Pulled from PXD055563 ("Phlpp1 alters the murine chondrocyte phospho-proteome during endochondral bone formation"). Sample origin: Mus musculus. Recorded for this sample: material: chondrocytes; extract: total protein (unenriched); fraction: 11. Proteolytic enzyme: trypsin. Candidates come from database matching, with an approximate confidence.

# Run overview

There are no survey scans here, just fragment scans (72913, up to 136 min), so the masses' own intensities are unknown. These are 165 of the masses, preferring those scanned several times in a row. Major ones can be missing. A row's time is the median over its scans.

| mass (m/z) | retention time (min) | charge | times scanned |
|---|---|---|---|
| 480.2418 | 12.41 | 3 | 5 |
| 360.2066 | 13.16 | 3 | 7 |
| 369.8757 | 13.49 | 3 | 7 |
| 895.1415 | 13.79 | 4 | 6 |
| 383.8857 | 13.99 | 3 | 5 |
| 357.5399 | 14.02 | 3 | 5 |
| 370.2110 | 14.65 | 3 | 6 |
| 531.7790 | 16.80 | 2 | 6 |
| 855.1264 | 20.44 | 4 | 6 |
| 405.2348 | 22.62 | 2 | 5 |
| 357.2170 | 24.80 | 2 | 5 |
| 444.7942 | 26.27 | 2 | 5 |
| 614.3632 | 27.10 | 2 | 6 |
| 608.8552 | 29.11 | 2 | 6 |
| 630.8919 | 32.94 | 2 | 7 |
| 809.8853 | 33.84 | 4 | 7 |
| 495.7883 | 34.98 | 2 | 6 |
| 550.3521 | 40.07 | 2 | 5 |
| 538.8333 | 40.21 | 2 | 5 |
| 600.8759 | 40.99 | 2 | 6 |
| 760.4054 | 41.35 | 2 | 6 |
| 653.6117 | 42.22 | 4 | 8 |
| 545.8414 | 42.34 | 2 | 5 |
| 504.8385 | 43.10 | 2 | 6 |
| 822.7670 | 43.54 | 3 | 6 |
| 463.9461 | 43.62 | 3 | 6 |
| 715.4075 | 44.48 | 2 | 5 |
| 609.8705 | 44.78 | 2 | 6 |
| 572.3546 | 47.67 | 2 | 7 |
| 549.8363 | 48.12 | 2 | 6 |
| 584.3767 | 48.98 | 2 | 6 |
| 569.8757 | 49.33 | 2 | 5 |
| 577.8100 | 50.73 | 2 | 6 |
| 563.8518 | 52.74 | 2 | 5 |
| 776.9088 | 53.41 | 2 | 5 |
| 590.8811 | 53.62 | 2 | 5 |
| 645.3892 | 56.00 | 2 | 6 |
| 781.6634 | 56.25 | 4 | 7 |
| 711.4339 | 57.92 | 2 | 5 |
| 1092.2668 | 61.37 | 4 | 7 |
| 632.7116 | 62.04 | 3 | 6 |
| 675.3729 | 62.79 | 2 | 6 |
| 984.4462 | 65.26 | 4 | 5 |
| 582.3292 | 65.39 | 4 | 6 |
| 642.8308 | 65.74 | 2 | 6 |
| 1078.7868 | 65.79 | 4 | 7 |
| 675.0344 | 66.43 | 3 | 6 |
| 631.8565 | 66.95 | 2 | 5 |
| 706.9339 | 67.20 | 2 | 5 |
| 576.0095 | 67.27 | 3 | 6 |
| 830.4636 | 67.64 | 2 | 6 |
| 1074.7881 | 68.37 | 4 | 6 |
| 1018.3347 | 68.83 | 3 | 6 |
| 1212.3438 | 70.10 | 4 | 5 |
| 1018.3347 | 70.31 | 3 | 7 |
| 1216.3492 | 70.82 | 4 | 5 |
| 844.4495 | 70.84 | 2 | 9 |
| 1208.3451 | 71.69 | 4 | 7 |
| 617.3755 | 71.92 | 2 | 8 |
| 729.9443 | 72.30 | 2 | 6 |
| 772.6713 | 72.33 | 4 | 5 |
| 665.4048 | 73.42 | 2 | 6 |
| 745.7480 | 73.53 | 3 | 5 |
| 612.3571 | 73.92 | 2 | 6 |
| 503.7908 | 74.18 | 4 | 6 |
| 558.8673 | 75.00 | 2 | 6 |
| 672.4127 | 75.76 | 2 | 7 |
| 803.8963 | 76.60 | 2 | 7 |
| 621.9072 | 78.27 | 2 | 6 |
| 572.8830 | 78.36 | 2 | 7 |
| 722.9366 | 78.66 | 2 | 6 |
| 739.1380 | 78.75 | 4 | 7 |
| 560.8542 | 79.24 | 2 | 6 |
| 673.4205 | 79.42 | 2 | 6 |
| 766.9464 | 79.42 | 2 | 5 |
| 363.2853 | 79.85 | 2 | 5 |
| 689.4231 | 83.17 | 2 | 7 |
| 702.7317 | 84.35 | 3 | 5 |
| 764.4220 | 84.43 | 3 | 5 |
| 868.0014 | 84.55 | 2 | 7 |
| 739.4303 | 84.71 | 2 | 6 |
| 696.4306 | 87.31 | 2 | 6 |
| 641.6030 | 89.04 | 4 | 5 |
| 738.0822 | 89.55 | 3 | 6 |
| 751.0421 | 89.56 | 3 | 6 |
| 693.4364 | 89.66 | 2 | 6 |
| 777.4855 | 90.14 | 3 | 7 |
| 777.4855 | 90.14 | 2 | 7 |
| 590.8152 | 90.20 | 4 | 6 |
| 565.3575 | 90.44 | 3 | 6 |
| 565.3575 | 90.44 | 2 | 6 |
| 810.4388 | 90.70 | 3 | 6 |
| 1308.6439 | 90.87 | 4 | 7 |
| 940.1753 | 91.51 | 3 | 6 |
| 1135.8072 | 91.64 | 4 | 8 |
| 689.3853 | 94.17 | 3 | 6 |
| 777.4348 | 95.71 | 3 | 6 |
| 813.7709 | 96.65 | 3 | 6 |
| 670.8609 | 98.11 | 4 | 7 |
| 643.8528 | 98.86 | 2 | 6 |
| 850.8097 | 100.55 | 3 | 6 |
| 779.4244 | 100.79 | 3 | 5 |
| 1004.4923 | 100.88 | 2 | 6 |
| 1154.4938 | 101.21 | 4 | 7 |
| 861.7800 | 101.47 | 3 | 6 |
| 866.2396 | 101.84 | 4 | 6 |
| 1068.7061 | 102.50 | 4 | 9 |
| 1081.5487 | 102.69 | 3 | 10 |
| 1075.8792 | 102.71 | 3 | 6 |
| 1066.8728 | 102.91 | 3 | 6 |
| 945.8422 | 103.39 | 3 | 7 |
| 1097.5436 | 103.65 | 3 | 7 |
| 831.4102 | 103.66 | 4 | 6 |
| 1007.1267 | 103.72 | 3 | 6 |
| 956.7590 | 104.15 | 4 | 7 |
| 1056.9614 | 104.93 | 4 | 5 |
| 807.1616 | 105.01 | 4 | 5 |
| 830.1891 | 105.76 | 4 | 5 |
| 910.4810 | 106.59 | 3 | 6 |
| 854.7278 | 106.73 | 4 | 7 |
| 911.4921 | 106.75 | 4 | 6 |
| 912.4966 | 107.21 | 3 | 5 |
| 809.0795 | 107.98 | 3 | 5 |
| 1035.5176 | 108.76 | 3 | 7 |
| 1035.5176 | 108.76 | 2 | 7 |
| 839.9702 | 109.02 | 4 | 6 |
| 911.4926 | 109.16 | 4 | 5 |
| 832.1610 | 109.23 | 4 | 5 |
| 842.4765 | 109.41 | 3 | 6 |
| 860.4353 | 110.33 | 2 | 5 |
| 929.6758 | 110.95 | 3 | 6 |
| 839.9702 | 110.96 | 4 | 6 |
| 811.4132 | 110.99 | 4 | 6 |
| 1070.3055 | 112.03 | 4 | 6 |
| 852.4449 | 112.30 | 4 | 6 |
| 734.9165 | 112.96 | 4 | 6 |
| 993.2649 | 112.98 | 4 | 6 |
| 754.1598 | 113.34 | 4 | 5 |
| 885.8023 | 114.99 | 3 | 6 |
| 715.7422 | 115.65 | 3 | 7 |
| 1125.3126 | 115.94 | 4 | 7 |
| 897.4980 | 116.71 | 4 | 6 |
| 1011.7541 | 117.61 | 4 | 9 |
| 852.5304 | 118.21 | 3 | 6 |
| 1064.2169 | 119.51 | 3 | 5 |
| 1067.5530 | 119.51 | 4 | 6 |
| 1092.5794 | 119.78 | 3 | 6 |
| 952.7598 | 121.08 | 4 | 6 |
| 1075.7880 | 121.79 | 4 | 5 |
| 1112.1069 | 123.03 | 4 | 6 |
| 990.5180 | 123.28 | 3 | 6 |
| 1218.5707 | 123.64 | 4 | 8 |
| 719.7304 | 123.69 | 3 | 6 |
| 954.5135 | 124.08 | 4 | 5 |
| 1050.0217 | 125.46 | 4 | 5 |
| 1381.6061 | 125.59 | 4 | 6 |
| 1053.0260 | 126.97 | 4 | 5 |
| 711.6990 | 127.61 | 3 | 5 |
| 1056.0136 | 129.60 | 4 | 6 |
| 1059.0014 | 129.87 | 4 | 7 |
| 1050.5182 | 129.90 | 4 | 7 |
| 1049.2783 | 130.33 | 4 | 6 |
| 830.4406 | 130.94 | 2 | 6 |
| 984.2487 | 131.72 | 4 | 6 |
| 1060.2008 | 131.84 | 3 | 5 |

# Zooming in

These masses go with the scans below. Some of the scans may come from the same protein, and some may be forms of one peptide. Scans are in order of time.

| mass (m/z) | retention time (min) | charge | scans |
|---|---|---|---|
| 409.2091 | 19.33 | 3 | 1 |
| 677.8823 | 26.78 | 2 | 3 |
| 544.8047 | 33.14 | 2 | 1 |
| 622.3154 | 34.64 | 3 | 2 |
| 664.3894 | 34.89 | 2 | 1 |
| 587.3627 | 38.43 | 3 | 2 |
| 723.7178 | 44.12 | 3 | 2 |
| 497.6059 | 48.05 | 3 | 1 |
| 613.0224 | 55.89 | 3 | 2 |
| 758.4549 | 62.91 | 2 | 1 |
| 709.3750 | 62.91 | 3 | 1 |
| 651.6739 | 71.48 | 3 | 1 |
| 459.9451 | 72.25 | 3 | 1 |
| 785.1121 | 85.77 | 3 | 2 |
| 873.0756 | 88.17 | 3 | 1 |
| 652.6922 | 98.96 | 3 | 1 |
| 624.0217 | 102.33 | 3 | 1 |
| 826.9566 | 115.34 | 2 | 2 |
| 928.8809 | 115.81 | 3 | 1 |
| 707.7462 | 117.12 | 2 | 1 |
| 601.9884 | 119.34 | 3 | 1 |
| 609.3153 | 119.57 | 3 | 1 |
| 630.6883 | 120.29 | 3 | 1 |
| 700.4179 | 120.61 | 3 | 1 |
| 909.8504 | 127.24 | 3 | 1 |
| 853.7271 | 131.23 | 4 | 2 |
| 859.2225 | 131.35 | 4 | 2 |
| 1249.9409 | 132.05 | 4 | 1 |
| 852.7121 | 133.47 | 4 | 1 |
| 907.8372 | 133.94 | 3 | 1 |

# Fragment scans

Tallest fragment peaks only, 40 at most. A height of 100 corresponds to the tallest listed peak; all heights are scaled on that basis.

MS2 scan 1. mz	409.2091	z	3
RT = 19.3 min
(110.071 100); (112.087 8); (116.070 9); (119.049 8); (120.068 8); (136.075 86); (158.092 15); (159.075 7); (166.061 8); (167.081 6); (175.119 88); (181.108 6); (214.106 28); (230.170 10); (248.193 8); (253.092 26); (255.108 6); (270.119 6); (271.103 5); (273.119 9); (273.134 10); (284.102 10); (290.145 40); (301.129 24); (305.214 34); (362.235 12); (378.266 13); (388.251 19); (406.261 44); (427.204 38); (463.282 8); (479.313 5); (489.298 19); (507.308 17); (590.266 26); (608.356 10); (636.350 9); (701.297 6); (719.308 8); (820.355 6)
Proposed sequence: [TMTpro]-TTEYHDR
Posterior probability: 0.99
Not ruled out: none
Protein: Bifunctional glutamate/proline--tRNA ligase (Eprs1, Q8CGC7)
Assigned peaks:
175.119	y1
290.145	y2
427.204	y3
214.106	y3²⁺
590.266	y4
719.308	y5
820.355	y6
406.261	b1
507.308	b2
636.350	b3
158.092	y1-NH3
273.119	y2-NH3
701.297	y5-H2O
489.298	b2-H2O
378.266	a1
479.313	a2
608.356	a3
253.092	int(HD)
273.134	int(YH-CO)
301.129	int(YH)
110.071	Imm-H
112.087	Imm-R-NH3
136.075	Imm-Y
305.214	whole tag

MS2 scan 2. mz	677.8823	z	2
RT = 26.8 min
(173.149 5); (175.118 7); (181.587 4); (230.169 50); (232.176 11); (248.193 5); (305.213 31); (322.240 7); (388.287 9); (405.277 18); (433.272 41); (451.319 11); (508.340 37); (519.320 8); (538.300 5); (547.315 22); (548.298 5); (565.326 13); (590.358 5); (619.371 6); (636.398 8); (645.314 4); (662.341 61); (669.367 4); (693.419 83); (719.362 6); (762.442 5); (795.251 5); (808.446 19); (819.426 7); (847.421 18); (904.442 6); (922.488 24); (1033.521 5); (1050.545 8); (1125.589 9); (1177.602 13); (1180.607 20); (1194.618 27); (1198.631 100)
Proposed sequence: [TMTpro]-QNDGQGK[TMTpro]
Posterior probability: 0.99
Not ruled out: none
Protein: Bifunctional glutamate/proline--tRNA ligase (Eprs1, Q8CGC7)
Assigned peaks:
451.319	y1
508.340	y2
636.398	y3
693.419	y4
808.446	y5
922.488	y6
433.272	b1
547.315	b2
662.341	b3
719.362	b4
847.421	b5
904.442	b6
619.371	y3-NH3
645.314	b3-NH3
405.277	a1
519.320	a2
819.426	a5
669.367	parent-NH3²⁺
305.213	whole tag

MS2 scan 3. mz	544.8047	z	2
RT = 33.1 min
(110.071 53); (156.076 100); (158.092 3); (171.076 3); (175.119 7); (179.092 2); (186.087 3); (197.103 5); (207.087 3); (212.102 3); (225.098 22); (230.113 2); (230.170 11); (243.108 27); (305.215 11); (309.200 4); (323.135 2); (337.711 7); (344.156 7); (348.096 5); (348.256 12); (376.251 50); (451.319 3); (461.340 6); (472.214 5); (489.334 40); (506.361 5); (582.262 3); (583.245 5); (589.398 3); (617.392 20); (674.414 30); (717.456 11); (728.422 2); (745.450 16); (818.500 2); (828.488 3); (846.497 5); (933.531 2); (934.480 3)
Proposed sequence: [TMTpro]-AIQGATSH
Posterior probability: 0.99
Not ruled out: none
Protein: Bifunctional glutamate/proline--tRNA ligase (Eprs1, Q8CGC7)
Assigned peaks:
156.076	y1
243.108	y2
344.156	y3
472.214	y5
376.251	b1
489.334	b2
617.392	b3
674.414	b4
745.450	b5
846.497	b6
933.531	b7
225.098	y2-H2O
582.262	y6-H2O
583.245	y6-NH3
728.422	b5-NH3
828.488	b6-H2O
348.256	a1
461.340	a2
589.398	a3
717.456	a5
818.500	a6
158.092	int(QG-CO)
186.087	int(QG)
212.102	int(GAT-H2O)
230.113	int(GAT)
110.071	Imm-H
305.215	whole tag

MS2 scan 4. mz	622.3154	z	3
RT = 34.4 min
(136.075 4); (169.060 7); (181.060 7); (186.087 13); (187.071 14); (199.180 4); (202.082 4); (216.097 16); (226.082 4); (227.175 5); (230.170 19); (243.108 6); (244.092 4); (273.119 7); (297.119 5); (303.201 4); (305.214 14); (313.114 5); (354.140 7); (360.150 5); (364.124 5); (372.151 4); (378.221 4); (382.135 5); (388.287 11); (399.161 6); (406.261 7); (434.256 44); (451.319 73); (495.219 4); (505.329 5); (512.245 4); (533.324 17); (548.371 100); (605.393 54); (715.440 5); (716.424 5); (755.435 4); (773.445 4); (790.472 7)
Proposed sequence: SQGSGLSSGGAGEGQGPK[TMTpro]
Posterior probability: 0.90
Not ruled out: none
Protein: Bifunctional glutamate/proline--tRNA ligase (Eprs1, Q8CGC7)
Assigned peaks:
451.319	y1
548.371	y2
605.393	y3
303.201	y3²⁺
790.472	y5
216.097	b2
273.119	b3
360.150	b4
715.440	y4-H2O
716.424	y4-NH3
773.445	y5-NH3
399.161	b5-H2O
512.245	b6-H2O
169.060	int(GE-H2O)
186.087	int(QG)
187.071	int(GE)
202.082	int(GSG)
226.082	int(GEG-H2O)
243.108	int(GQG)
244.092	int(GEG)
372.151	int(GEGQ)
305.214	whole tag

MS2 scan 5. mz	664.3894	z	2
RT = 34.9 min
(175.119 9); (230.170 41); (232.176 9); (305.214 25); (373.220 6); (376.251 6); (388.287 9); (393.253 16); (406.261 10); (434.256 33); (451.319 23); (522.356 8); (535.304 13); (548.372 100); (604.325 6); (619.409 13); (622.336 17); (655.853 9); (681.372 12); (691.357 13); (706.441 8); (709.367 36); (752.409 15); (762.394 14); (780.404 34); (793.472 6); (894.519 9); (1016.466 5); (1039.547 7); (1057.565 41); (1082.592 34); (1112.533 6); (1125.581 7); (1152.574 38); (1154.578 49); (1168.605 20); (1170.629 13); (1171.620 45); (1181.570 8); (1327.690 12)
Proposed sequence: [TMTpro]-ETSSAPK[TMTpro]
Posterior probability: 0.99
Not ruled out: none
Protein: Bifunctional glutamate/proline--tRNA ligase (Eprs1, Q8CGC7)
Assigned peaks:
451.319	y1
548.372	y2
619.409	y3
706.441	y4
793.472	y5
894.519	y6
434.256	b1
535.304	b2
622.336	b3
709.367	b4
780.404	b5
604.325	b3-H2O
691.357	b4-H2O
762.394	b5-H2O
406.261	a1
681.372	a4
752.409	a5
305.214	whole tag

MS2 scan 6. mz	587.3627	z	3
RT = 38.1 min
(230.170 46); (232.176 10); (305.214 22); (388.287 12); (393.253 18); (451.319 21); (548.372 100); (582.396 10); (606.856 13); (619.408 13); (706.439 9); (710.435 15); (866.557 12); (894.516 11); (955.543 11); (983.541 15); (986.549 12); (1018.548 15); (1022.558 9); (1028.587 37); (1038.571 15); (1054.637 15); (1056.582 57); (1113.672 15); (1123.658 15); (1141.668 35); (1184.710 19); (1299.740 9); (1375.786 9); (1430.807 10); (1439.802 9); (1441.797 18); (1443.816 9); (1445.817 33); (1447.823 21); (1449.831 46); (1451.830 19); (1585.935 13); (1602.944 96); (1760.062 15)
Compared with scan 5, the neutral mass is about 432.30 Da heavier. Shared peaks include that scan's y1, y2, y3, y4 and y6. Shifted by that mass: that scan's b1 to 866.557 (b2 here), b3 to 1054.637 (b4 here), b4 to 1141.668 (b5 here).
Proposed sequence: [TMTpro]-K[TMTpro]ETSSAPK[TMTpro]
Posterior probability: 0.99
Not ruled out: none
Protein: Bifunctional glutamate/proline--tRNA ligase (Eprs1, Q8CGC7)
Assigned peaks:
451.319	y1
548.372	y2
619.408	y3
706.439	y4
894.516	y6
866.557	b2
1054.637	b4
1141.668	b5
606.856	b6²⁺
1123.658	b5-H2O
1113.672	a5
1760.062	parent
305.214	whole tag

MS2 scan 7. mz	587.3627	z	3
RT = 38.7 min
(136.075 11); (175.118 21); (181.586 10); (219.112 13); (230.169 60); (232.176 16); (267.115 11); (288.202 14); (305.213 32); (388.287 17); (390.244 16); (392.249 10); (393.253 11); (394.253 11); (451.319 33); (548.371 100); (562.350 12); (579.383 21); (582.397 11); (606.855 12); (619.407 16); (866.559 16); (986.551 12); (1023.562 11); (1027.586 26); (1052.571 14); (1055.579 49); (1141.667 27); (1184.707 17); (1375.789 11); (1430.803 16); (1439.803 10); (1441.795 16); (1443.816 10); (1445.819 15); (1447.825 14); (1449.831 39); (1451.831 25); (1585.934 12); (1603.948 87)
Same precursor as scan 6. Shared peaks include scan 6's b2, b5, b6²⁺, y1, y2 and y3.
Proposed sequence: [TMTpro]-K[TMTpro]ETSSAPK[TMTpro]
Posterior probability: 0.99
Not ruled out: none
Protein: Bifunctional glutamate/proline--tRNA ligase (Eprs1, Q8CGC7)
Assigned peaks:
451.319	y1
548.371	y2
619.407	y3
1023.562	y7
866.559	b2
1141.667	b5
606.855	b6²⁺
305.213	whole tag

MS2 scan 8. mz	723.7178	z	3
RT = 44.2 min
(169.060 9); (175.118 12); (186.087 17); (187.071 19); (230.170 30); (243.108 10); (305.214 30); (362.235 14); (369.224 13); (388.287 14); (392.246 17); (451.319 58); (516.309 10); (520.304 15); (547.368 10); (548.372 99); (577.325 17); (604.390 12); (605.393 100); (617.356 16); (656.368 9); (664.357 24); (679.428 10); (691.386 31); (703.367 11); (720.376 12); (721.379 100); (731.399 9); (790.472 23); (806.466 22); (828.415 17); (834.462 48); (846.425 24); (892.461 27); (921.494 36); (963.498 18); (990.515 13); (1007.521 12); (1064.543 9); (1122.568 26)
Compared with scan 4, the neutral mass is about 304.21 Da heavier. Recurring here: scan 4's y1, y2, y3 and y5. Shifted by that mass: that scan's b2 to 520.304, b3 to 577.325, b4 to 664.357.
Proposed sequence: [TMTpro]-SQGSGLSSGGAGEGQGPK[TMTpro]
Posterior probability: 0.99
Not ruled out: none
Protein: Bifunctional glutamate/proline--tRNA ligase (Eprs1, Q8CGC7)
Assigned peaks:
451.319	y1
548.372	y2
605.393	y3
790.472	y5
392.246	b1
520.304	b2
577.325	b3
664.357	b4
721.379	b5
834.462	b6
921.494	b7
1122.568	b10
703.367	b5-H2O
990.515	b8-H2O
806.466	a6
169.060	int(GE-H2O)
186.087	int(QG)
187.071	int(GE)
243.108	int(GQG)
305.214	whole tag
Likely also present: [TMTpro]-GPGTGGDEASAAGGSPPQPPR, charge 3, m/z 723.03; its peaks: y1 175.118, y3 369.224, b3 516.309, b4 617.356, y6 691.386, b6 731.399, b7 846.425, y9 892.461, y10 963.498

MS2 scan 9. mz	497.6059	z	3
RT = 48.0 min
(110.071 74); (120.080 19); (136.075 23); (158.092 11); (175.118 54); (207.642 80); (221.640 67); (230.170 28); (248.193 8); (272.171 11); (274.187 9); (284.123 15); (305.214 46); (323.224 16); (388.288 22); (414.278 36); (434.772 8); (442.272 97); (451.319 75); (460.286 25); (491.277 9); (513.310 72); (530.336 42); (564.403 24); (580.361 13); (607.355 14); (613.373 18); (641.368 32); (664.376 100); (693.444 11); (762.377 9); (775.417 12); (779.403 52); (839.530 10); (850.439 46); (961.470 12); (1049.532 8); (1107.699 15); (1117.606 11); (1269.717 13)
Proposed sequence: [TMTpro]-HAQAN[Deamidated]GFSVVR
Posterior probability: 0.99
Not ruled out: none
Protein: Methionine aminopeptidase 1 (Metap1, Q8BP48)
Assigned peaks:
175.118	y1
274.187	y2
460.286	y4
607.355	y5
664.376	y6
779.403	y7
850.439	y8
1049.532	y10
442.272	b1
221.640	b1²⁺
513.310	b2
641.368	b3
158.092	y1-NH3
762.377	y7-NH3
961.470	y9-NH3
414.278	a1
613.373	a3
110.071	Imm-H
120.080	Imm-F
305.214	whole tag

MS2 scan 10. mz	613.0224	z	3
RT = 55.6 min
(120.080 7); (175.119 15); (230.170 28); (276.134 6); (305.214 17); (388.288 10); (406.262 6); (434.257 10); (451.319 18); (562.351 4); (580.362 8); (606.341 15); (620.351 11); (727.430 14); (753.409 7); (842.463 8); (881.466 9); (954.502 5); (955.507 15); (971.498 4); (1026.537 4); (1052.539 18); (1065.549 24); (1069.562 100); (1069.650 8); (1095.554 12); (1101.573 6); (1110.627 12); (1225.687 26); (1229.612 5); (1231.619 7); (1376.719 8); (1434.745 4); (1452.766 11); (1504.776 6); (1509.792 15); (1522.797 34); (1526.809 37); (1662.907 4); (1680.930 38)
Proposed sequence: [TMTpro]-EK[TMTpro]EDFEK[TMTpro]
Posterior probability: 0.99
Not ruled out: none
Protein: Bifunctional glutamate/proline--tRNA ligase (Eprs1, Q8CGC7)
Assigned peaks:
451.319	y1
580.362	y2
727.430	y3
842.463	y4
971.498	y5
434.257	b1
1110.627	b4
562.351	y2-H2O
620.351	b5-H2O²⁺
406.262	a1
120.080	Imm-F
305.214	whole tag

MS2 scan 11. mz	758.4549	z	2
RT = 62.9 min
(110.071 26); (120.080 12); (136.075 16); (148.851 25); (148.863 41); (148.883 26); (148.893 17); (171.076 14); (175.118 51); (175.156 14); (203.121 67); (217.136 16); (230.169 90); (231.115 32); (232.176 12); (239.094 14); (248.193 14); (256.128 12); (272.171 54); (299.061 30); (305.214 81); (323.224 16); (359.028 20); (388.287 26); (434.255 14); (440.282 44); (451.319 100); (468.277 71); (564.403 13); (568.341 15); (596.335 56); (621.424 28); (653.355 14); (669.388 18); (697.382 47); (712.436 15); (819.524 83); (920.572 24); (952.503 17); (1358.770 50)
Proposed sequence: [TMTpro]-YQTPTGIK[TMTpro]
Posterior probability: 0.99
Not ruled out: none
Protein: Collagen alpha-1(X) chain (Col10a1, Q05306)
Assigned peaks:
451.319	y1
564.403	y2
621.424	y3
819.524	y5
920.572	y6
468.277	b1
596.335	b2
697.382	b3
952.503	b6
440.282	a1
568.341	a2
669.388	a3
256.128	int(PTG)
136.075	Imm-Y
305.214	whole tag

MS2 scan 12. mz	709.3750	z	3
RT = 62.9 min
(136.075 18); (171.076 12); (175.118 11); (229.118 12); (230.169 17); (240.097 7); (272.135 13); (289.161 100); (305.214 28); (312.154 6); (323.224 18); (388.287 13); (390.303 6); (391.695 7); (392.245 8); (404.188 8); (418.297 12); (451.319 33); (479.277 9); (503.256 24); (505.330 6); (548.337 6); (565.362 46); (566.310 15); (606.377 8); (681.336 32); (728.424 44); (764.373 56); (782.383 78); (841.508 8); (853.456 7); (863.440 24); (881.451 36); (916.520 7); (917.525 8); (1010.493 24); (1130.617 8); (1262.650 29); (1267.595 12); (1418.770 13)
Proposed sequence: [TMTpro]-SSSN[Deamidated]TVESTSLYNK[TMTpro]
Posterior probability: 0.99
Not ruled out: none
Protein: Bifunctional glutamate/proline--tRNA ligase (Eprs1, Q8CGC7)
Assigned peaks:
451.319	y1
565.362	y2
728.424	y3
841.508	y4
392.245	b1
479.277	b2
566.310	b3
681.336	b4
782.383	b5
881.451	b6
1010.493	b7
548.337	y2-NH3
764.373	b5-H2O
863.440	b6-H2O
1267.595	b10-H2O
853.456	a6
229.118	int(VE)
136.075	Imm-Y
305.214	whole tag

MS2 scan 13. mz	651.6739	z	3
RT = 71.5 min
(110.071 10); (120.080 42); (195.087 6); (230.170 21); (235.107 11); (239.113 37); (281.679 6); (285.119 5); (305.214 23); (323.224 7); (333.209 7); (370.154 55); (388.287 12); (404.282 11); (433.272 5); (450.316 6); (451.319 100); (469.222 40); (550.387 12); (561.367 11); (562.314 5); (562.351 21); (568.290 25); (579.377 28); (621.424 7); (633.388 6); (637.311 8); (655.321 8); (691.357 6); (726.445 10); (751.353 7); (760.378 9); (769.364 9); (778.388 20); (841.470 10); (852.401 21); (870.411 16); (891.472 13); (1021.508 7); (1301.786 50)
Proposed sequence: THMVVSNTLEDFQK[TMTpro]
Posterior probability: 0.99
Not ruled out: none
Protein: Bifunctional glutamate/proline--tRNA ligase (Eprs1, Q8CGC7)
Assigned peaks:
451.319	y1
579.377	y2
726.445	y3
841.470	y4
239.113	b2
370.154	b3
469.222	b4
568.290	b5
655.321	b6
769.364	b7
870.411	b8
561.367	y2-H2O
562.351	y2-NH3
281.679	y2-NH3²⁺
637.311	b6-H2O
751.353	b7-H2O
852.401	b8-H2O
110.071	Imm-H
120.080	Imm-F
305.214	whole tag

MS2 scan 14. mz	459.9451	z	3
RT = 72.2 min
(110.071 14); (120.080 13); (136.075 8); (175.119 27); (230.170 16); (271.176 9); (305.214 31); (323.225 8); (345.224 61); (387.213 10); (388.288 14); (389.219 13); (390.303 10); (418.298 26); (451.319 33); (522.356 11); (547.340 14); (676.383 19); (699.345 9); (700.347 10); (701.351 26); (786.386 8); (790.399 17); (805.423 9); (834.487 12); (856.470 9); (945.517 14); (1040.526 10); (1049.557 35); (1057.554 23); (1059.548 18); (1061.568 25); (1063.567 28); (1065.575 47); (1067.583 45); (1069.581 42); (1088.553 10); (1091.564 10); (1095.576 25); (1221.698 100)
Proposed sequence: [TMTpro]-ITSLDAK[TMTpro] + a sodium ion in place of a proton (+21.982 Da) (site open)
Posterior probability: 0.40
Not ruled out: none
Protein: Bifunctional glutamate/proline--tRNA ligase (Eprs1, Q8CGC7), if the peptide is right
Assigned peaks:
451.319	y1
522.356	y2
418.298	b1
856.470	b5
390.303	a1
305.214	whole tag

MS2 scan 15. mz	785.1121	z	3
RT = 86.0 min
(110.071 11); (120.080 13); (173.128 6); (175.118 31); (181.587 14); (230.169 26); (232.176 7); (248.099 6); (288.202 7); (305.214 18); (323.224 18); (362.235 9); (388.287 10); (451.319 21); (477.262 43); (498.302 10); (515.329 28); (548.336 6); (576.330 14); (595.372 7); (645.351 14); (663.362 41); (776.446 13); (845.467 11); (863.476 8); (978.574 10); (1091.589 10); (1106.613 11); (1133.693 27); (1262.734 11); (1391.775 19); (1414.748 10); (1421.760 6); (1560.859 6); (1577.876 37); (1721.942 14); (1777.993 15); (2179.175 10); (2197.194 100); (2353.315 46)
Proposed sequence: [TMTpro]-GDVSISVEEGK[TMTpro]ENLLR
Posterior probability: 0.99
Not ruled out: none
Protein: Bifunctional glutamate/proline--tRNA ligase (Eprs1, Q8CGC7)
Assigned peaks:
175.118	y1
288.202	y2
515.329	y4
1133.693	y7
1262.734	y8
1391.775	y9
1577.876	y11
1777.993	y13
362.235	b1
477.262	b2
576.330	b3
663.362	b4
776.446	b5
863.476	b6
1091.589	b8
498.302	y4-NH3
1560.859	y11-NH3
645.351	b4-H2O
845.467	b6-H2O
548.336	a3
2353.315	parent
305.214	whole tag

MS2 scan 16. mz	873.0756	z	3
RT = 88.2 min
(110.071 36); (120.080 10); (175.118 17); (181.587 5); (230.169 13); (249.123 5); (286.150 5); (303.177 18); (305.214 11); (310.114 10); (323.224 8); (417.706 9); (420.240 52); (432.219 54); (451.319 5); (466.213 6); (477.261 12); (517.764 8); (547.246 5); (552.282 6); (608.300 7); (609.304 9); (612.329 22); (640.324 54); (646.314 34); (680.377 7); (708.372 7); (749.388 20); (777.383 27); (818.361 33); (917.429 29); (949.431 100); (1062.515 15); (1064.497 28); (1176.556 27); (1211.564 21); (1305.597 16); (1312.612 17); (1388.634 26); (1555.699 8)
Proposed sequence: [TMTpro]-N[Deamidated]GYHGDLNETFFVGDVDEGAR
Posterior probability: 0.99
Not ruled out: none
Protein: Methionine aminopeptidase 1 (Metap1, Q8BP48)
Assigned peaks:
175.118	y1
303.177	y3
432.219	y4
547.246	y5
646.314	y6
818.361	y8
917.429	y9
1064.497	y10
1211.564	y11
1312.612	y12
1555.699	y14
420.240	b1
477.261	b2
640.324	b3
777.383	b4
417.706	b5²⁺
949.431	b6
1062.515	b7
1176.556	b8
1305.597	b9
286.150	y3-NH3
466.213	b6-H2O²⁺
1388.634	b10-H2O
612.329	a3
749.388	a4
249.123	int(TF)
310.114	int(HGD)
110.071	Imm-H
120.080	Imm-F
305.214	whole tag

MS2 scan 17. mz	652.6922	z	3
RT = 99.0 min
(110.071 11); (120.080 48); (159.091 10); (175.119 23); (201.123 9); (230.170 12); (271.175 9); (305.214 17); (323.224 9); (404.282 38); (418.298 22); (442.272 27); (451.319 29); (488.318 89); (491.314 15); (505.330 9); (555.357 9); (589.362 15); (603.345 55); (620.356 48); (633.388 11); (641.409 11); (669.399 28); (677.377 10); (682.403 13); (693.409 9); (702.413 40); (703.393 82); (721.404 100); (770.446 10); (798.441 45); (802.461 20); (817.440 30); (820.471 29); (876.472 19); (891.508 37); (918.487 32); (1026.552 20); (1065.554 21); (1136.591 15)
Proposed sequence: [TMTpro]-VSETVAFTDVN[Deamidated]SILR
Posterior probability: 0.99
Not ruled out: none
Protein: Bifunctional glutamate/proline--tRNA ligase (Eprs1, Q8CGC7)
Assigned peaks:
175.119	y1
488.318	y4
603.345	y5
702.413	y6
817.440	y7
918.487	y8
1065.554	y9
1136.591	y10
404.282	b1
491.314	b2
620.356	b3
721.404	b4
820.471	b5
891.508	b6
271.175	y2-NH3
703.393	b4-H2O
802.461	b5-H2O
693.409	a4
201.123	int(TV)
120.080	Imm-F
305.214	whole tag

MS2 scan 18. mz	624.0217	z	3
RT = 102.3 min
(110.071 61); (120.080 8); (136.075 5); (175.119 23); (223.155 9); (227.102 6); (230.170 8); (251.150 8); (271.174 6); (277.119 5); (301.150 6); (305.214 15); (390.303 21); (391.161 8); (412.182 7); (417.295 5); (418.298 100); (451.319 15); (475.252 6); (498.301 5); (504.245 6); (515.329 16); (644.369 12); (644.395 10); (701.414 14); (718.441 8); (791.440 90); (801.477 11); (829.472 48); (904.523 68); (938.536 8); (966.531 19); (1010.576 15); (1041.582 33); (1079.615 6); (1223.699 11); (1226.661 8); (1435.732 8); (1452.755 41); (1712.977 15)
Proposed sequence: [TMTpro]-IPEGQHLFENLLR
Posterior probability: 0.99
Not ruled out: none
Protein: Nesprin-3 (Syne3, Q4FZC9)
Assigned peaks:
175.119	y1
515.329	y4
644.369	y5
791.440	y6
904.523	y7
1041.582	y8
1452.755	y12
418.298	b1
644.395	b3
701.414	b4
829.472	b5
966.531	b6
1079.615	b7
271.174	y2-NH3
498.301	y4-NH3
1435.732	y12-NH3
475.252	b6-NH3²⁺
390.303	a1
801.477	a5
938.536	a6
223.155	int(HL-CO)
227.102	int(PE)
251.150	int(HL)
277.119	int(FE)
391.161	int(FEN)
412.182	int(PEGQ)
504.245	int(LFEN)
110.071	Imm-H
120.080	Imm-F
305.214	whole tag

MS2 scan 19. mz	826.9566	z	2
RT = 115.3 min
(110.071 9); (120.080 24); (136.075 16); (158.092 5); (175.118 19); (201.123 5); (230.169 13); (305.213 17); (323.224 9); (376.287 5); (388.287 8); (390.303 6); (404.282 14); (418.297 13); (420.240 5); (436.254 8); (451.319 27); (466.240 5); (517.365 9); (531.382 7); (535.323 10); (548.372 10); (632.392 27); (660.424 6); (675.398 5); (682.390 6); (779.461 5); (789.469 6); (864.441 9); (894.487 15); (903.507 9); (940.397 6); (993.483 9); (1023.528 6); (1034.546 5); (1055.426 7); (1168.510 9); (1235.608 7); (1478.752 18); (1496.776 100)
Proposed sequence: [TMTpro]-LLEENMLSLMR
Posterior probability: 0.99
Not ruled out: none
Protein: Nesprin-3 (Syne3, Q4FZC9)
Assigned peaks:
175.118	y1
864.441	y7
993.483	y8
1235.608	y10
418.297	b1
531.382	b2
660.424	b3
789.469	b4
903.507	b5
1034.546	b6
158.092	y1-NH3
390.303	a1
305.213	whole tag

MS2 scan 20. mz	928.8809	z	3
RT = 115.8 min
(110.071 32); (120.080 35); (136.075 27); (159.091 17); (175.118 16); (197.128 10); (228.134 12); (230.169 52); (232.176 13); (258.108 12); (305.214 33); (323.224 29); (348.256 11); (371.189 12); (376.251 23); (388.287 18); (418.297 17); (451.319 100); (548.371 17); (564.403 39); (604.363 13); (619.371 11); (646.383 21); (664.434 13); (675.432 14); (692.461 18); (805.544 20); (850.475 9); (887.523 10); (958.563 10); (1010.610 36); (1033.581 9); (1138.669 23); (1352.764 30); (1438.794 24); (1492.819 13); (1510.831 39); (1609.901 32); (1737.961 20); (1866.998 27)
Proposed sequence: [TMTpro]-ASK[TMTpro]DQVDSAVQELLQLK[TMTpro]
Posterior probability: 0.99
Not ruled out: none
Protein: Bifunctional glutamate/proline--tRNA ligase (Eprs1, Q8CGC7)
Assigned peaks:
451.319	y1
564.403	y2
692.461	y3
805.544	y4
376.251	b1
1010.610	b4
1138.669	b5
619.371	b6²⁺
1352.764	b7
1510.831	b9
1609.901	b10
1737.961	b11
1866.998	b12
675.432	y3-NH3
1492.819	b9-H2O
348.256	a1
228.134	int(QV)
258.108	int(QE)
371.189	int(QEL)
305.214	whole tag

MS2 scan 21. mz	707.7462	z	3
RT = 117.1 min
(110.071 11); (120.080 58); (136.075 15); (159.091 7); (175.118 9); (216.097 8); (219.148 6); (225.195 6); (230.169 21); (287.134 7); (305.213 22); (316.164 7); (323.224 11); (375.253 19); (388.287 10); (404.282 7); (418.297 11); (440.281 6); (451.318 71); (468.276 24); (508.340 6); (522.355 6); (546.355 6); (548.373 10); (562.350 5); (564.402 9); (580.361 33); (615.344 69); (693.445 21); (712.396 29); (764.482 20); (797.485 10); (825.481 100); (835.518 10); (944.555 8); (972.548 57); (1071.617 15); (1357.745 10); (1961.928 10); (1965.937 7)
Proposed sequence: [TMTpro]-YFPIFVSQAALEK[TMTpro]
Posterior probability: 0.99
Not ruled out: none
Protein: Bifunctional glutamate/proline--tRNA ligase (Eprs1, Q8CGC7)
Assigned peaks:
451.318	y1
580.361	y2
693.445	y3
764.482	y4
835.518	y5
468.276	b1
615.344	b2
712.396	b3
825.481	b4
972.548	b5
1071.617	b6
1357.745	b9
562.350	y2-H2O
440.281	a1
797.485	a4
944.555	a5
216.097	int(SQ)
287.134	int(SQA)
120.080	Imm-F
136.075	Imm-Y
305.213	whole tag

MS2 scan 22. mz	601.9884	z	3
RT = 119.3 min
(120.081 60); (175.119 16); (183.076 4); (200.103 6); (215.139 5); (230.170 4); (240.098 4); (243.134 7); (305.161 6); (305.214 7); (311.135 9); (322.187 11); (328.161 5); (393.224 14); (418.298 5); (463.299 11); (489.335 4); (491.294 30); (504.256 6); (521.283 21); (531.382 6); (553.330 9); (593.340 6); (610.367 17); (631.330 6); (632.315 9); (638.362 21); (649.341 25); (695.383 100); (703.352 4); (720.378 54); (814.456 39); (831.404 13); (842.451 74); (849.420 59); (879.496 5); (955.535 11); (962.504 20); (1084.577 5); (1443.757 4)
Proposed sequence: [TMTpro]-WFGFLEAQQAFR
Posterior probability: 0.99
Not ruled out: none
Protein: Bifunctional glutamate/proline--tRNA ligase (Eprs1, Q8CGC7)
Assigned peaks:
175.119	y1
322.187	y2
393.224	y3
521.283	y4
649.341	y5
720.378	y6
849.420	y7
962.504	y8
491.294	b1
638.362	b2
695.383	b3
842.451	b4
955.535	b5
1084.577	b6
305.161	y2-NH3
504.256	y4-NH3
632.315	y5-NH3
703.352	y6-NH3
831.404	y7-H2O
463.299	a1
610.367	a2
814.456	a4
200.103	int(AQ)
215.139	int(LE-CO)
243.134	int(LE)
328.161	int(AQQ)
120.081	Imm-F
305.214	whole tag

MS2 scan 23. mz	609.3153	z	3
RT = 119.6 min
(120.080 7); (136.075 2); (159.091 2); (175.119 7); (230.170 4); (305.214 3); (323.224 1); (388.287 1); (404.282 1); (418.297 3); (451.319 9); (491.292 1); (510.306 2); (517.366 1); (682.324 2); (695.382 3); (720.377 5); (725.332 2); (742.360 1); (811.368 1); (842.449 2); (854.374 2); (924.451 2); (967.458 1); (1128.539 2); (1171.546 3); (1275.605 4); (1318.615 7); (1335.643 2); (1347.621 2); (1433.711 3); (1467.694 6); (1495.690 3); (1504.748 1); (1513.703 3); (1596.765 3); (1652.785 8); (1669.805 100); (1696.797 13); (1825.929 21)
Against scan 22, the neutral mass is about 21.98 Da heavier. The peaks in common include that scan's b1, b3, b4, y1 and y6.
Proposed sequence: [TMTpro]-WFGFLEAQQAFR with a sodium ion in place of a proton (+21.982 Da); the site is not settled
Posterior probability: 0.90
Not ruled out: none
Protein: Bifunctional glutamate/proline--tRNA ligase (Eprs1, Q8CGC7)
Assigned peaks:
175.119	y1
720.377	y6
1335.643	y11
491.292	b1
695.382	b3
842.449	b4
1433.711	b9
1504.748	b10
854.374	y7-NH3
967.458	y8-NH3
1171.546	y10-NH3
1318.615	y11-NH3
1825.929	parent
120.080	Imm-F
159.091	Imm-W
305.214	whole tag

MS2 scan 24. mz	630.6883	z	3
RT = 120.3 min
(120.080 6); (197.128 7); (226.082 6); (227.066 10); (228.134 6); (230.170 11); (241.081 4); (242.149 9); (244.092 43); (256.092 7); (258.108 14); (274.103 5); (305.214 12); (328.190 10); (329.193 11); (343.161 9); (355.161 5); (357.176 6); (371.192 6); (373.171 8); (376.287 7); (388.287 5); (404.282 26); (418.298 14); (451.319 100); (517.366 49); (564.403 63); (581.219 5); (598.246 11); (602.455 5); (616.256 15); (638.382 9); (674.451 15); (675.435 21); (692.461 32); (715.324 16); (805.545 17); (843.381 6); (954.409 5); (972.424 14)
Against scan 20, this peptide measures about 894.58 Da lighter. Shared peaks include that scan's y1, y2, y3 and y4. Moved by the same mass: that scan's b5 to 244.092 (b2 here), b9 to 616.256 (b6 here), b10 to 715.324 (b7 here), b11 to 843.381 (b8 here), b12 to 972.424 (b9 here).
Proposed sequence: DQVDSAVQELLQLK[TMTpro]
Posterior probability: 0.99
Not ruled out: none
Protein: Bifunctional glutamate/proline--tRNA ligase (Eprs1, Q8CGC7)
Assigned peaks:
451.319	y1
564.403	y2
692.461	y3
805.545	y4
244.092	b2
343.161	b3
616.256	b6
715.324	b7
843.381	b8
972.424	b9
674.451	y3-H2O
675.435	y3-NH3
226.082	b2-H2O
227.066	b2-NH3
598.246	b6-H2O
954.409	b9-H2O
228.134	int(QV)
242.149	int(LQ)
256.092	int(DSA-H2O)
258.108	int(QE)
274.103	int(DSA)
357.176	int(VQE)
371.192	int(QEL)
373.171	int(VDSA)
305.214	whole tag

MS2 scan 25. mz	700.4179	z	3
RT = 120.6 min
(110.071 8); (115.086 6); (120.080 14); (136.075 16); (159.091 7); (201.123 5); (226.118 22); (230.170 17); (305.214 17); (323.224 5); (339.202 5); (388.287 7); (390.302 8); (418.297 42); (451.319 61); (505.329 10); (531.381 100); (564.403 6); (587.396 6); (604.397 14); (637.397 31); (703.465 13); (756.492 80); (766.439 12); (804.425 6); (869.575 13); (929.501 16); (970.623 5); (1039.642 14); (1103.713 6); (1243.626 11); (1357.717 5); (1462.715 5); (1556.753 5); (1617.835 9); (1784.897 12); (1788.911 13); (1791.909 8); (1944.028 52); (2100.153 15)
Proposed sequence: [TMTpro]-LIPQITSIYEWK[TMTpro]
Posterior probability: 0.99
Not ruled out: none
Protein: Protein CutA (Cuta, Q9CQ89)
Assigned peaks:
451.319	y1
637.397	y2
766.439	y3
929.501	y4
418.297	b1
531.381	b2
756.492	b4
869.575	b5
970.623	b6
1039.642	b7-H2O
390.302	a1
201.123	int(SI)
226.118	int(PQ)
339.202	int(IPQ)
136.075	Imm-Y
159.091	Imm-W
305.214	whole tag

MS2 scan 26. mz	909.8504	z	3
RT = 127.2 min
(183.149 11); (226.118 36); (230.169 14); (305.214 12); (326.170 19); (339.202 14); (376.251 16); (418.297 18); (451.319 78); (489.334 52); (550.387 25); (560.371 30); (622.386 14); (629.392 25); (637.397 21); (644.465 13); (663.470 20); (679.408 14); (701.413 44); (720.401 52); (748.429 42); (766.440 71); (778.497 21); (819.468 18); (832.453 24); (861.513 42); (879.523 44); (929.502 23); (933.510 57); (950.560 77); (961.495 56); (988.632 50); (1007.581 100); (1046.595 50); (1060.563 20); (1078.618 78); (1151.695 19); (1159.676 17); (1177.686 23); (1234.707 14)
Relative to scan 25, the neutral mass is about 628.30 Da heavier. The peaks in common include scan 25's b1, y1, y2, y3 and y4. Moved by the same mass: that scan's b2 to 1159.676 (b8 here).
Proposed sequence: [TMTpro]-LAAC[Carbamidomethyl]VNLIPQITSIYEWK[TMTpro]
Posterior probability: 0.99
Not ruled out: none
Protein: Protein CutA (Cuta, Q9CQ89)
Assigned peaks:
451.319	y1
637.397	y2
766.440	y3
929.502	y4
418.297	b1
489.334	b2
560.371	b3
720.401	b4
819.468	b5
933.510	b6
1046.595	b7
1159.676	b8
748.429	y3-H2O
339.202	int(IPQ)
305.214	whole tag

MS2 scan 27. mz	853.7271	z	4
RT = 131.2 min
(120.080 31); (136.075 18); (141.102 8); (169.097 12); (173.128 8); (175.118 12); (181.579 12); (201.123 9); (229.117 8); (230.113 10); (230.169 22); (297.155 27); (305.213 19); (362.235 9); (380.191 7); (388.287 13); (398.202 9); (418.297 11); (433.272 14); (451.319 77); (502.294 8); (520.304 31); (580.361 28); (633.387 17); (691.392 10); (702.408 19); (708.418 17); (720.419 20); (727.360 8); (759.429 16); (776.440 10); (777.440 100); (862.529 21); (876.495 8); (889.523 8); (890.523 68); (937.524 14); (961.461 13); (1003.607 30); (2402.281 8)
Proposed sequence: [TMTpro]-GASLSGLLPAQTSLEYALLDAVTQQEK[TMTpro]
Posterior probability: 0.90
Not ruled out: none
Protein: NHL repeat-containing protein 2 (Nhlrc2, Q8BZW8)
Assigned peaks:
451.319	y1
580.361	y2
708.418	y3
937.524	y5
362.235	b1
433.272	b2
520.304	b3
633.387	b4
720.419	b5
777.440	b6
890.523	b7
1003.607	b8
691.392	y3-NH3
502.294	b3-H2O
702.408	b5-H2O
759.429	b6-H2O
862.529	a7
141.102	int(PA-CO)
169.097	int(PA)
173.128	int(SL-CO)
201.123	int(SL)
229.117	int(LD)
230.113	int(QT)
297.155	int(PAQ)
398.202	int(PAQT)
136.075	Imm-Y
305.213	whole tag

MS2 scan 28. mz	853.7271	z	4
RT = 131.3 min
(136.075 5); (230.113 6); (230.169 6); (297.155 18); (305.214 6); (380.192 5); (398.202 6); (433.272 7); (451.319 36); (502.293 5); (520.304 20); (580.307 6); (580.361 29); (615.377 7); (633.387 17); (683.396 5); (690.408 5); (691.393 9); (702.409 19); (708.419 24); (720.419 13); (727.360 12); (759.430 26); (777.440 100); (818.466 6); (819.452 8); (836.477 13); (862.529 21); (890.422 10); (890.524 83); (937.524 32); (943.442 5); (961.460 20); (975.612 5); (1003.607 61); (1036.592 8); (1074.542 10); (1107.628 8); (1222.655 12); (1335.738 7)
Same precursor as scan 27 and at about the same time. The peaks in common include that scan's b5, b6, b7, b8, y1, y2, y3 and y5.
Proposed sequence: [TMTpro]-GASLSGLLPAQTSLEYALLDAVTQQEK[TMTpro]
Posterior probability: 0.99
Not ruled out: none
Protein: NHL repeat-containing protein 2 (Nhlrc2, Q8BZW8)
Assigned peaks:
451.319	y1
580.361	y2
708.419	y3
836.477	y4
937.524	y5
1036.592	y6
1107.628	y7
1222.655	y8
1335.738	y9
433.272	b2
520.304	b3
633.387	b4
720.419	b5
777.440	b6
890.524	b7
1003.607	b8
690.408	y3-H2O
691.393	y3-NH3
818.466	y4-H2O
819.452	y4-NH3
502.293	b3-H2O
615.377	b4-H2O
702.409	b5-H2O
759.430	b6-H2O
862.529	a7
975.612	a8
230.113	int(QT)
297.155	int(PAQ)
398.202	int(PAQT)
136.075	Imm-Y
305.214	whole tag

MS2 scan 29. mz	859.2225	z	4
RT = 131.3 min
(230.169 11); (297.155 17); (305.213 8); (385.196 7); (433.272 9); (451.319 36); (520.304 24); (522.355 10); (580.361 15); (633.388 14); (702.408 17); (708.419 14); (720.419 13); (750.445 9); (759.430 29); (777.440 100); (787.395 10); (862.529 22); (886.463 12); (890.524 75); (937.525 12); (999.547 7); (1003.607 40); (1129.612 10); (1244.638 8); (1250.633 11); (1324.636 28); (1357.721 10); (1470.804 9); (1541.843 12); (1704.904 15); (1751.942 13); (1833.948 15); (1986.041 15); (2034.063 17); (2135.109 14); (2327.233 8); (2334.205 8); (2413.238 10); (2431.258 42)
Compared with scan 27, the neutral mass is about 21.98 Da heavier. Shared peaks include that scan's b5, b6, b7, b8, y1, y2, y3 and y5.
Proposed sequence: [TMTpro]-GASLSGLLPAQTSLEYALLDAVTQQEK[TMTpro], carrying a sodium ion in place of a proton (+21.982 Da) at an undetermined site
Posterior probability: 0.90
Not ruled out: none
Protein: NHL repeat-containing protein 2 (Nhlrc2, Q8BZW8)
Assigned peaks:
451.319	y1
580.361	y2
708.419	y3
937.525	y5
1244.638	y8
1357.721	y9
1470.804	y10
1541.843	y11
1704.904	y12
1833.948	y13
2034.063	y15
2135.109	y16
2334.205	y18
2431.258	y19
433.272	b2
520.304	b3
633.388	b4
720.419	b5
777.440	b6
890.524	b7
1003.607	b8
2327.233	b20
2413.238	y19-H2O
702.408	b5-H2O
759.430	b6-H2O
862.529	a7
297.155	int(PAQ)
305.213	whole tag

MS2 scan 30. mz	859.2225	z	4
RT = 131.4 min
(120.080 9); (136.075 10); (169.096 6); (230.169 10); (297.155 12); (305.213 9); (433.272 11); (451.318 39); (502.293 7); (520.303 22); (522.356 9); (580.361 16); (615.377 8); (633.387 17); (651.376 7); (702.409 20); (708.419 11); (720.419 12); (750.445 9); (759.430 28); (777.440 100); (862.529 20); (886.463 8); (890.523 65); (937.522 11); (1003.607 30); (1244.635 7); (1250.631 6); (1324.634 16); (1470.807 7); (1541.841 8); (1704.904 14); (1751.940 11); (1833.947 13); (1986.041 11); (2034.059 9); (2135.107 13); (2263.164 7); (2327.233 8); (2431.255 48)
Same precursor as scan 29 and at about the same time. The peaks in common include that scan's y8, y10, y11, y12, y13, y15, y16 and y19.
Proposed sequence: [TMTpro]-GASLSGLLPAQTSLEYALLDAVTQQEK[TMTpro] plus a sodium ion in place of a proton (+21.982 Da), site not determined
Posterior probability: 0.90
Not ruled out: none
Protein: NHL repeat-containing protein 2 (Nhlrc2, Q8BZW8)
Assigned peaks:
451.318	y1
580.361	y2
708.419	y3
937.522	y5
1244.635	y8
1470.807	y10
1541.841	y11
1704.904	y12
1833.947	y13
2034.059	y15
2135.107	y16
2263.164	y17
2431.255	y19
433.272	b2
520.303	b3
633.387	b4
720.419	b5
777.440	b6
890.523	b7
1003.607	b8
2327.233	b20
502.293	b3-H2O
615.377	b4-H2O
702.409	b5-H2O
759.430	b6-H2O
862.529	a7
169.096	int(PA)
297.155	int(PAQ)
136.075	Imm-Y
305.213	whole tag

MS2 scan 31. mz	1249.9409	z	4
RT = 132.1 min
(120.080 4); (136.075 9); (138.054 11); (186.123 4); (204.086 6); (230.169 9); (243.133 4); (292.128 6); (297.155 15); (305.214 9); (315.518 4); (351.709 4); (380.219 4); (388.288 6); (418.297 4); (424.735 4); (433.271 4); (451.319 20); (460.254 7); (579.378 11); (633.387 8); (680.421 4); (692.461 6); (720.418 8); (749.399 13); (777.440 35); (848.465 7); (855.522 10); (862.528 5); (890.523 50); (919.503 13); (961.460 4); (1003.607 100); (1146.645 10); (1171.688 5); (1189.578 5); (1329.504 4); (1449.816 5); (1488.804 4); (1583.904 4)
Proposed sequence: [TMTpro]-GASLSGLLPAQTSLEYALLDAVTQQEK[TMTpro]DELVYQYLQK[TMTpro] picked at isotope +1
Posterior probability: 0.90
Not ruled out: none
Protein: NHL repeat-containing protein 2 (Nhlrc2, Q8BZW8)
Assigned peaks:
451.319	y1
579.378	y2
692.461	y3
855.522	y4
1146.645	y6
433.271	b2
633.387	b4
720.418	b5
777.440	b6
890.523	b7
1003.607	b8
1171.688	b10
1583.904	b14-NH3
862.528	a7
243.133	int(LE)
292.128	int(YQ)
297.155	int(PAQ)
136.075	Imm-Y
305.214	whole tag

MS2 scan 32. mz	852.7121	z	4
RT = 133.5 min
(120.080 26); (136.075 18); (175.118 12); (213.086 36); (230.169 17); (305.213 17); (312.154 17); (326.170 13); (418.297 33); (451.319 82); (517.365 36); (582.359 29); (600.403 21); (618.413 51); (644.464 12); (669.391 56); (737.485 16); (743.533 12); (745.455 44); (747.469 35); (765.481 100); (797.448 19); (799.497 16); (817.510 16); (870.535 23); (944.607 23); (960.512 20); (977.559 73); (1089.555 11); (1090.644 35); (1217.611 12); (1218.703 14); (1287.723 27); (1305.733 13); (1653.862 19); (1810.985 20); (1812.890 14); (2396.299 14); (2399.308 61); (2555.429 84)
Proposed sequence: [TMTpro]-LVTFPDLQSLSDSVVATIQEYQSMK[TMTpro]
Posterior probability: 0.99
Not ruled out: none
Protein: Nesprin-3 (Syne3, Q4FZC9)
Assigned peaks:
451.319	y1
582.359	y2
669.391	y3
797.448	y4
960.512	y5
1089.555	y6
1217.611	y7
418.297	b1
517.365	b2
618.413	b3
765.481	b4
977.559	b6
1090.644	b7
1218.703	b8
1305.733	b9
600.403	b3-H2O
747.469	b4-H2O
1287.723	b9-H2O
737.485	a4
213.086	int(PD)
326.170	int(PDL)
120.080	Imm-F
136.075	Imm-Y
305.213	whole tag

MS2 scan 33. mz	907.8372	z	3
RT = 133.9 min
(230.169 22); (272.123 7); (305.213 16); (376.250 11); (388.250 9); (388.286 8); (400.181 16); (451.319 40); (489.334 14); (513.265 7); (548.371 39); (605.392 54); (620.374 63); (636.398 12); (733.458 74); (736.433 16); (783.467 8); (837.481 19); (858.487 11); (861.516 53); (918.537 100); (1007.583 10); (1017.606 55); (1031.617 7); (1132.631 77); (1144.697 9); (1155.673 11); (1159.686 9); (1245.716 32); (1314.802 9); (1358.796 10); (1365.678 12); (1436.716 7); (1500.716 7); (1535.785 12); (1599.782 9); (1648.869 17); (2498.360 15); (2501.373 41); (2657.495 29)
Proposed sequence: unidentified

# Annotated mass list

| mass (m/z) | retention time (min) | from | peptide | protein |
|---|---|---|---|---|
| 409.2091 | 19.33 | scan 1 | [TMTpro]-TTEYHDR | Eprs1 |
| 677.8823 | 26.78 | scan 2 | [TMTpro]-QNDGQGK[TMTpro] | Eprs1 |
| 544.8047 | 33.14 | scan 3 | [TMTpro]-AIQGATSH | Eprs1 |
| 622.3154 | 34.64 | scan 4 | SQGSGLSSGGAGEGQGPK[TMTpro] | Eprs1 |
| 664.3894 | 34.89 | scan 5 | [TMTpro]-ETSSAPK[TMTpro] | Eprs1 |
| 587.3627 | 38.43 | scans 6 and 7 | [TMTpro]-K[TMTpro]ETSSAPK[TMTpro] | Eprs1 |
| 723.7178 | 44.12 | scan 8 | [TMTpro]-SQGSGLSSGGAGEGQGPK[TMTpro] | Eprs1 |
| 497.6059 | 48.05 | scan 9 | [TMTpro]-HAQAN[Deamidated]GFSVVR | Metap1 |
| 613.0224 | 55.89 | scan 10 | [TMTpro]-EK[TMTpro]EDFEK[TMTpro] | Eprs1 |
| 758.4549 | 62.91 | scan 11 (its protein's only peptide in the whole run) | [TMTpro]-YQTPTGIK[TMTpro] | Col10a1 (rests on one peptide) |
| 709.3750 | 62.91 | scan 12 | [TMTpro]-SSSN[Deamidated]TVESTSLYNK[TMTpro] | Eprs1 |
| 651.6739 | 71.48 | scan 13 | THMVVSNTLEDFQK[TMTpro] | Eprs1 |
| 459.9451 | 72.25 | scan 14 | [TMTpro]-ITSLDAK[TMTpro] plus a sodium ion in place of a proton (+21.982 Da), site not determined (only a guess) | Eprs1, if the peptide is right |
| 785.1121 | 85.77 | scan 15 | [TMTpro]-GDVSISVEEGK[TMTpro]ENLLR | Eprs1 |
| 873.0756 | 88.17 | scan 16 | [TMTpro]-N[Deamidated]GYHGDLNETFFVGDVDEGAR | Metap1 |
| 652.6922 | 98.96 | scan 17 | [TMTpro]-VSETVAFTDVN[Deamidated]SILR | Eprs1 |
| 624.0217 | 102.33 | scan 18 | [TMTpro]-IPEGQHLFENLLR | Syne3 |
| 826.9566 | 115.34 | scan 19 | [TMTpro]-LLEENMLSLMR | Syne3 |
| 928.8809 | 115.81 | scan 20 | [TMTpro]-ASK[TMTpro]DQVDSAVQELLQLK[TMTpro] | Eprs1 |
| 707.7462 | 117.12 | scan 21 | [TMTpro]-YFPIFVSQAALEK[TMTpro] | Eprs1 |
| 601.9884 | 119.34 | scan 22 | [TMTpro]-WFGFLEAQQAFR | Eprs1 |
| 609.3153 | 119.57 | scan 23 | [TMTpro]-WFGFLEAQQAFR with a sodium ion in place of a proton (+21.982 Da) (unlocalised) | Eprs1 |
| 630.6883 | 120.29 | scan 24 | DQVDSAVQELLQLK[TMTpro] | Eprs1 |
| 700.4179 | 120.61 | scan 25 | [TMTpro]-LIPQITSIYEWK[TMTpro] | Cuta |
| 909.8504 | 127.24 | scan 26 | [TMTpro]-LAAC[Carbamidomethyl]VNLIPQITSIYEWK[TMTpro] | Cuta |
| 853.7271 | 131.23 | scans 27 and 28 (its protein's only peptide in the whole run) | [TMTpro]-GASLSGLLPAQTSLEYALLDAVTQQEK[TMTpro] | Nhlrc2 (rests on one peptide) |
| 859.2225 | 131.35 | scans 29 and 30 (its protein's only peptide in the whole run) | [TMTpro]-GASLSGLLPAQTSLEYALLDAVTQQEK[TMTpro] + a sodium ion in place of a proton (+21.982 Da) (site open) | Nhlrc2 (rests on one peptide) |
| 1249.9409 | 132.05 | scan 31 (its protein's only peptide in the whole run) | [TMTpro]-GASLSGLLPAQTSLEYALLDAVTQQEK[TMTpro]DELVYQYLQK[TMTpro] picked at isotope +1 | Nhlrc2 (rests on one peptide) |
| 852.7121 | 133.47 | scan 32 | [TMTpro]-LVTFPDLQSLSDSVVATIQEYQSMK[TMTpro] | Syne3 |
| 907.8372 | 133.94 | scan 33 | not assigned | - |

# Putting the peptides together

- Scans 1, 2, 3, 4, 5, 6, 7, 8, 10, 12, 13, 15, 17, 20, 21, 22, 23 and 24: 15 peptides of Bifunctional glutamate/proline--tRNA ligase (Eprs1, Q8CGC7). These scans cover residues 26-56, 150-161, 244-250, 396-402, 726-733, 816-829, 923-939, 981-987, 992-1009, 1077-1089, 1235-1242 and 1422-1435 of its 1512 residues. Scan 14 may belong here too.
- Scans 9 and 16: 2 peptides of Methionine aminopeptidase 1 (Metap1, Q8BP48). These scans cover residues 226-246 and 279-289 of its 386 residues.
- Scans 18, 19 and 32: 3 peptides of Nesprin-3 (Syne3, Q4FZC9). These scans cover residues 402-426, 741-751 and 850-862 of its 975 residues.
- Scans 25 and 26: 2 peptides of Protein CutA (Cuta, Q9CQ89). These scans cover residues 91-108 of its 177 residues.
- Scans 27, 28, 29, 30 and 31: 2 peptides of NHL repeat-containing protein 2 (Nhlrc2, Q8BZW8). These scans cover residues 8-44 of its 725 residues.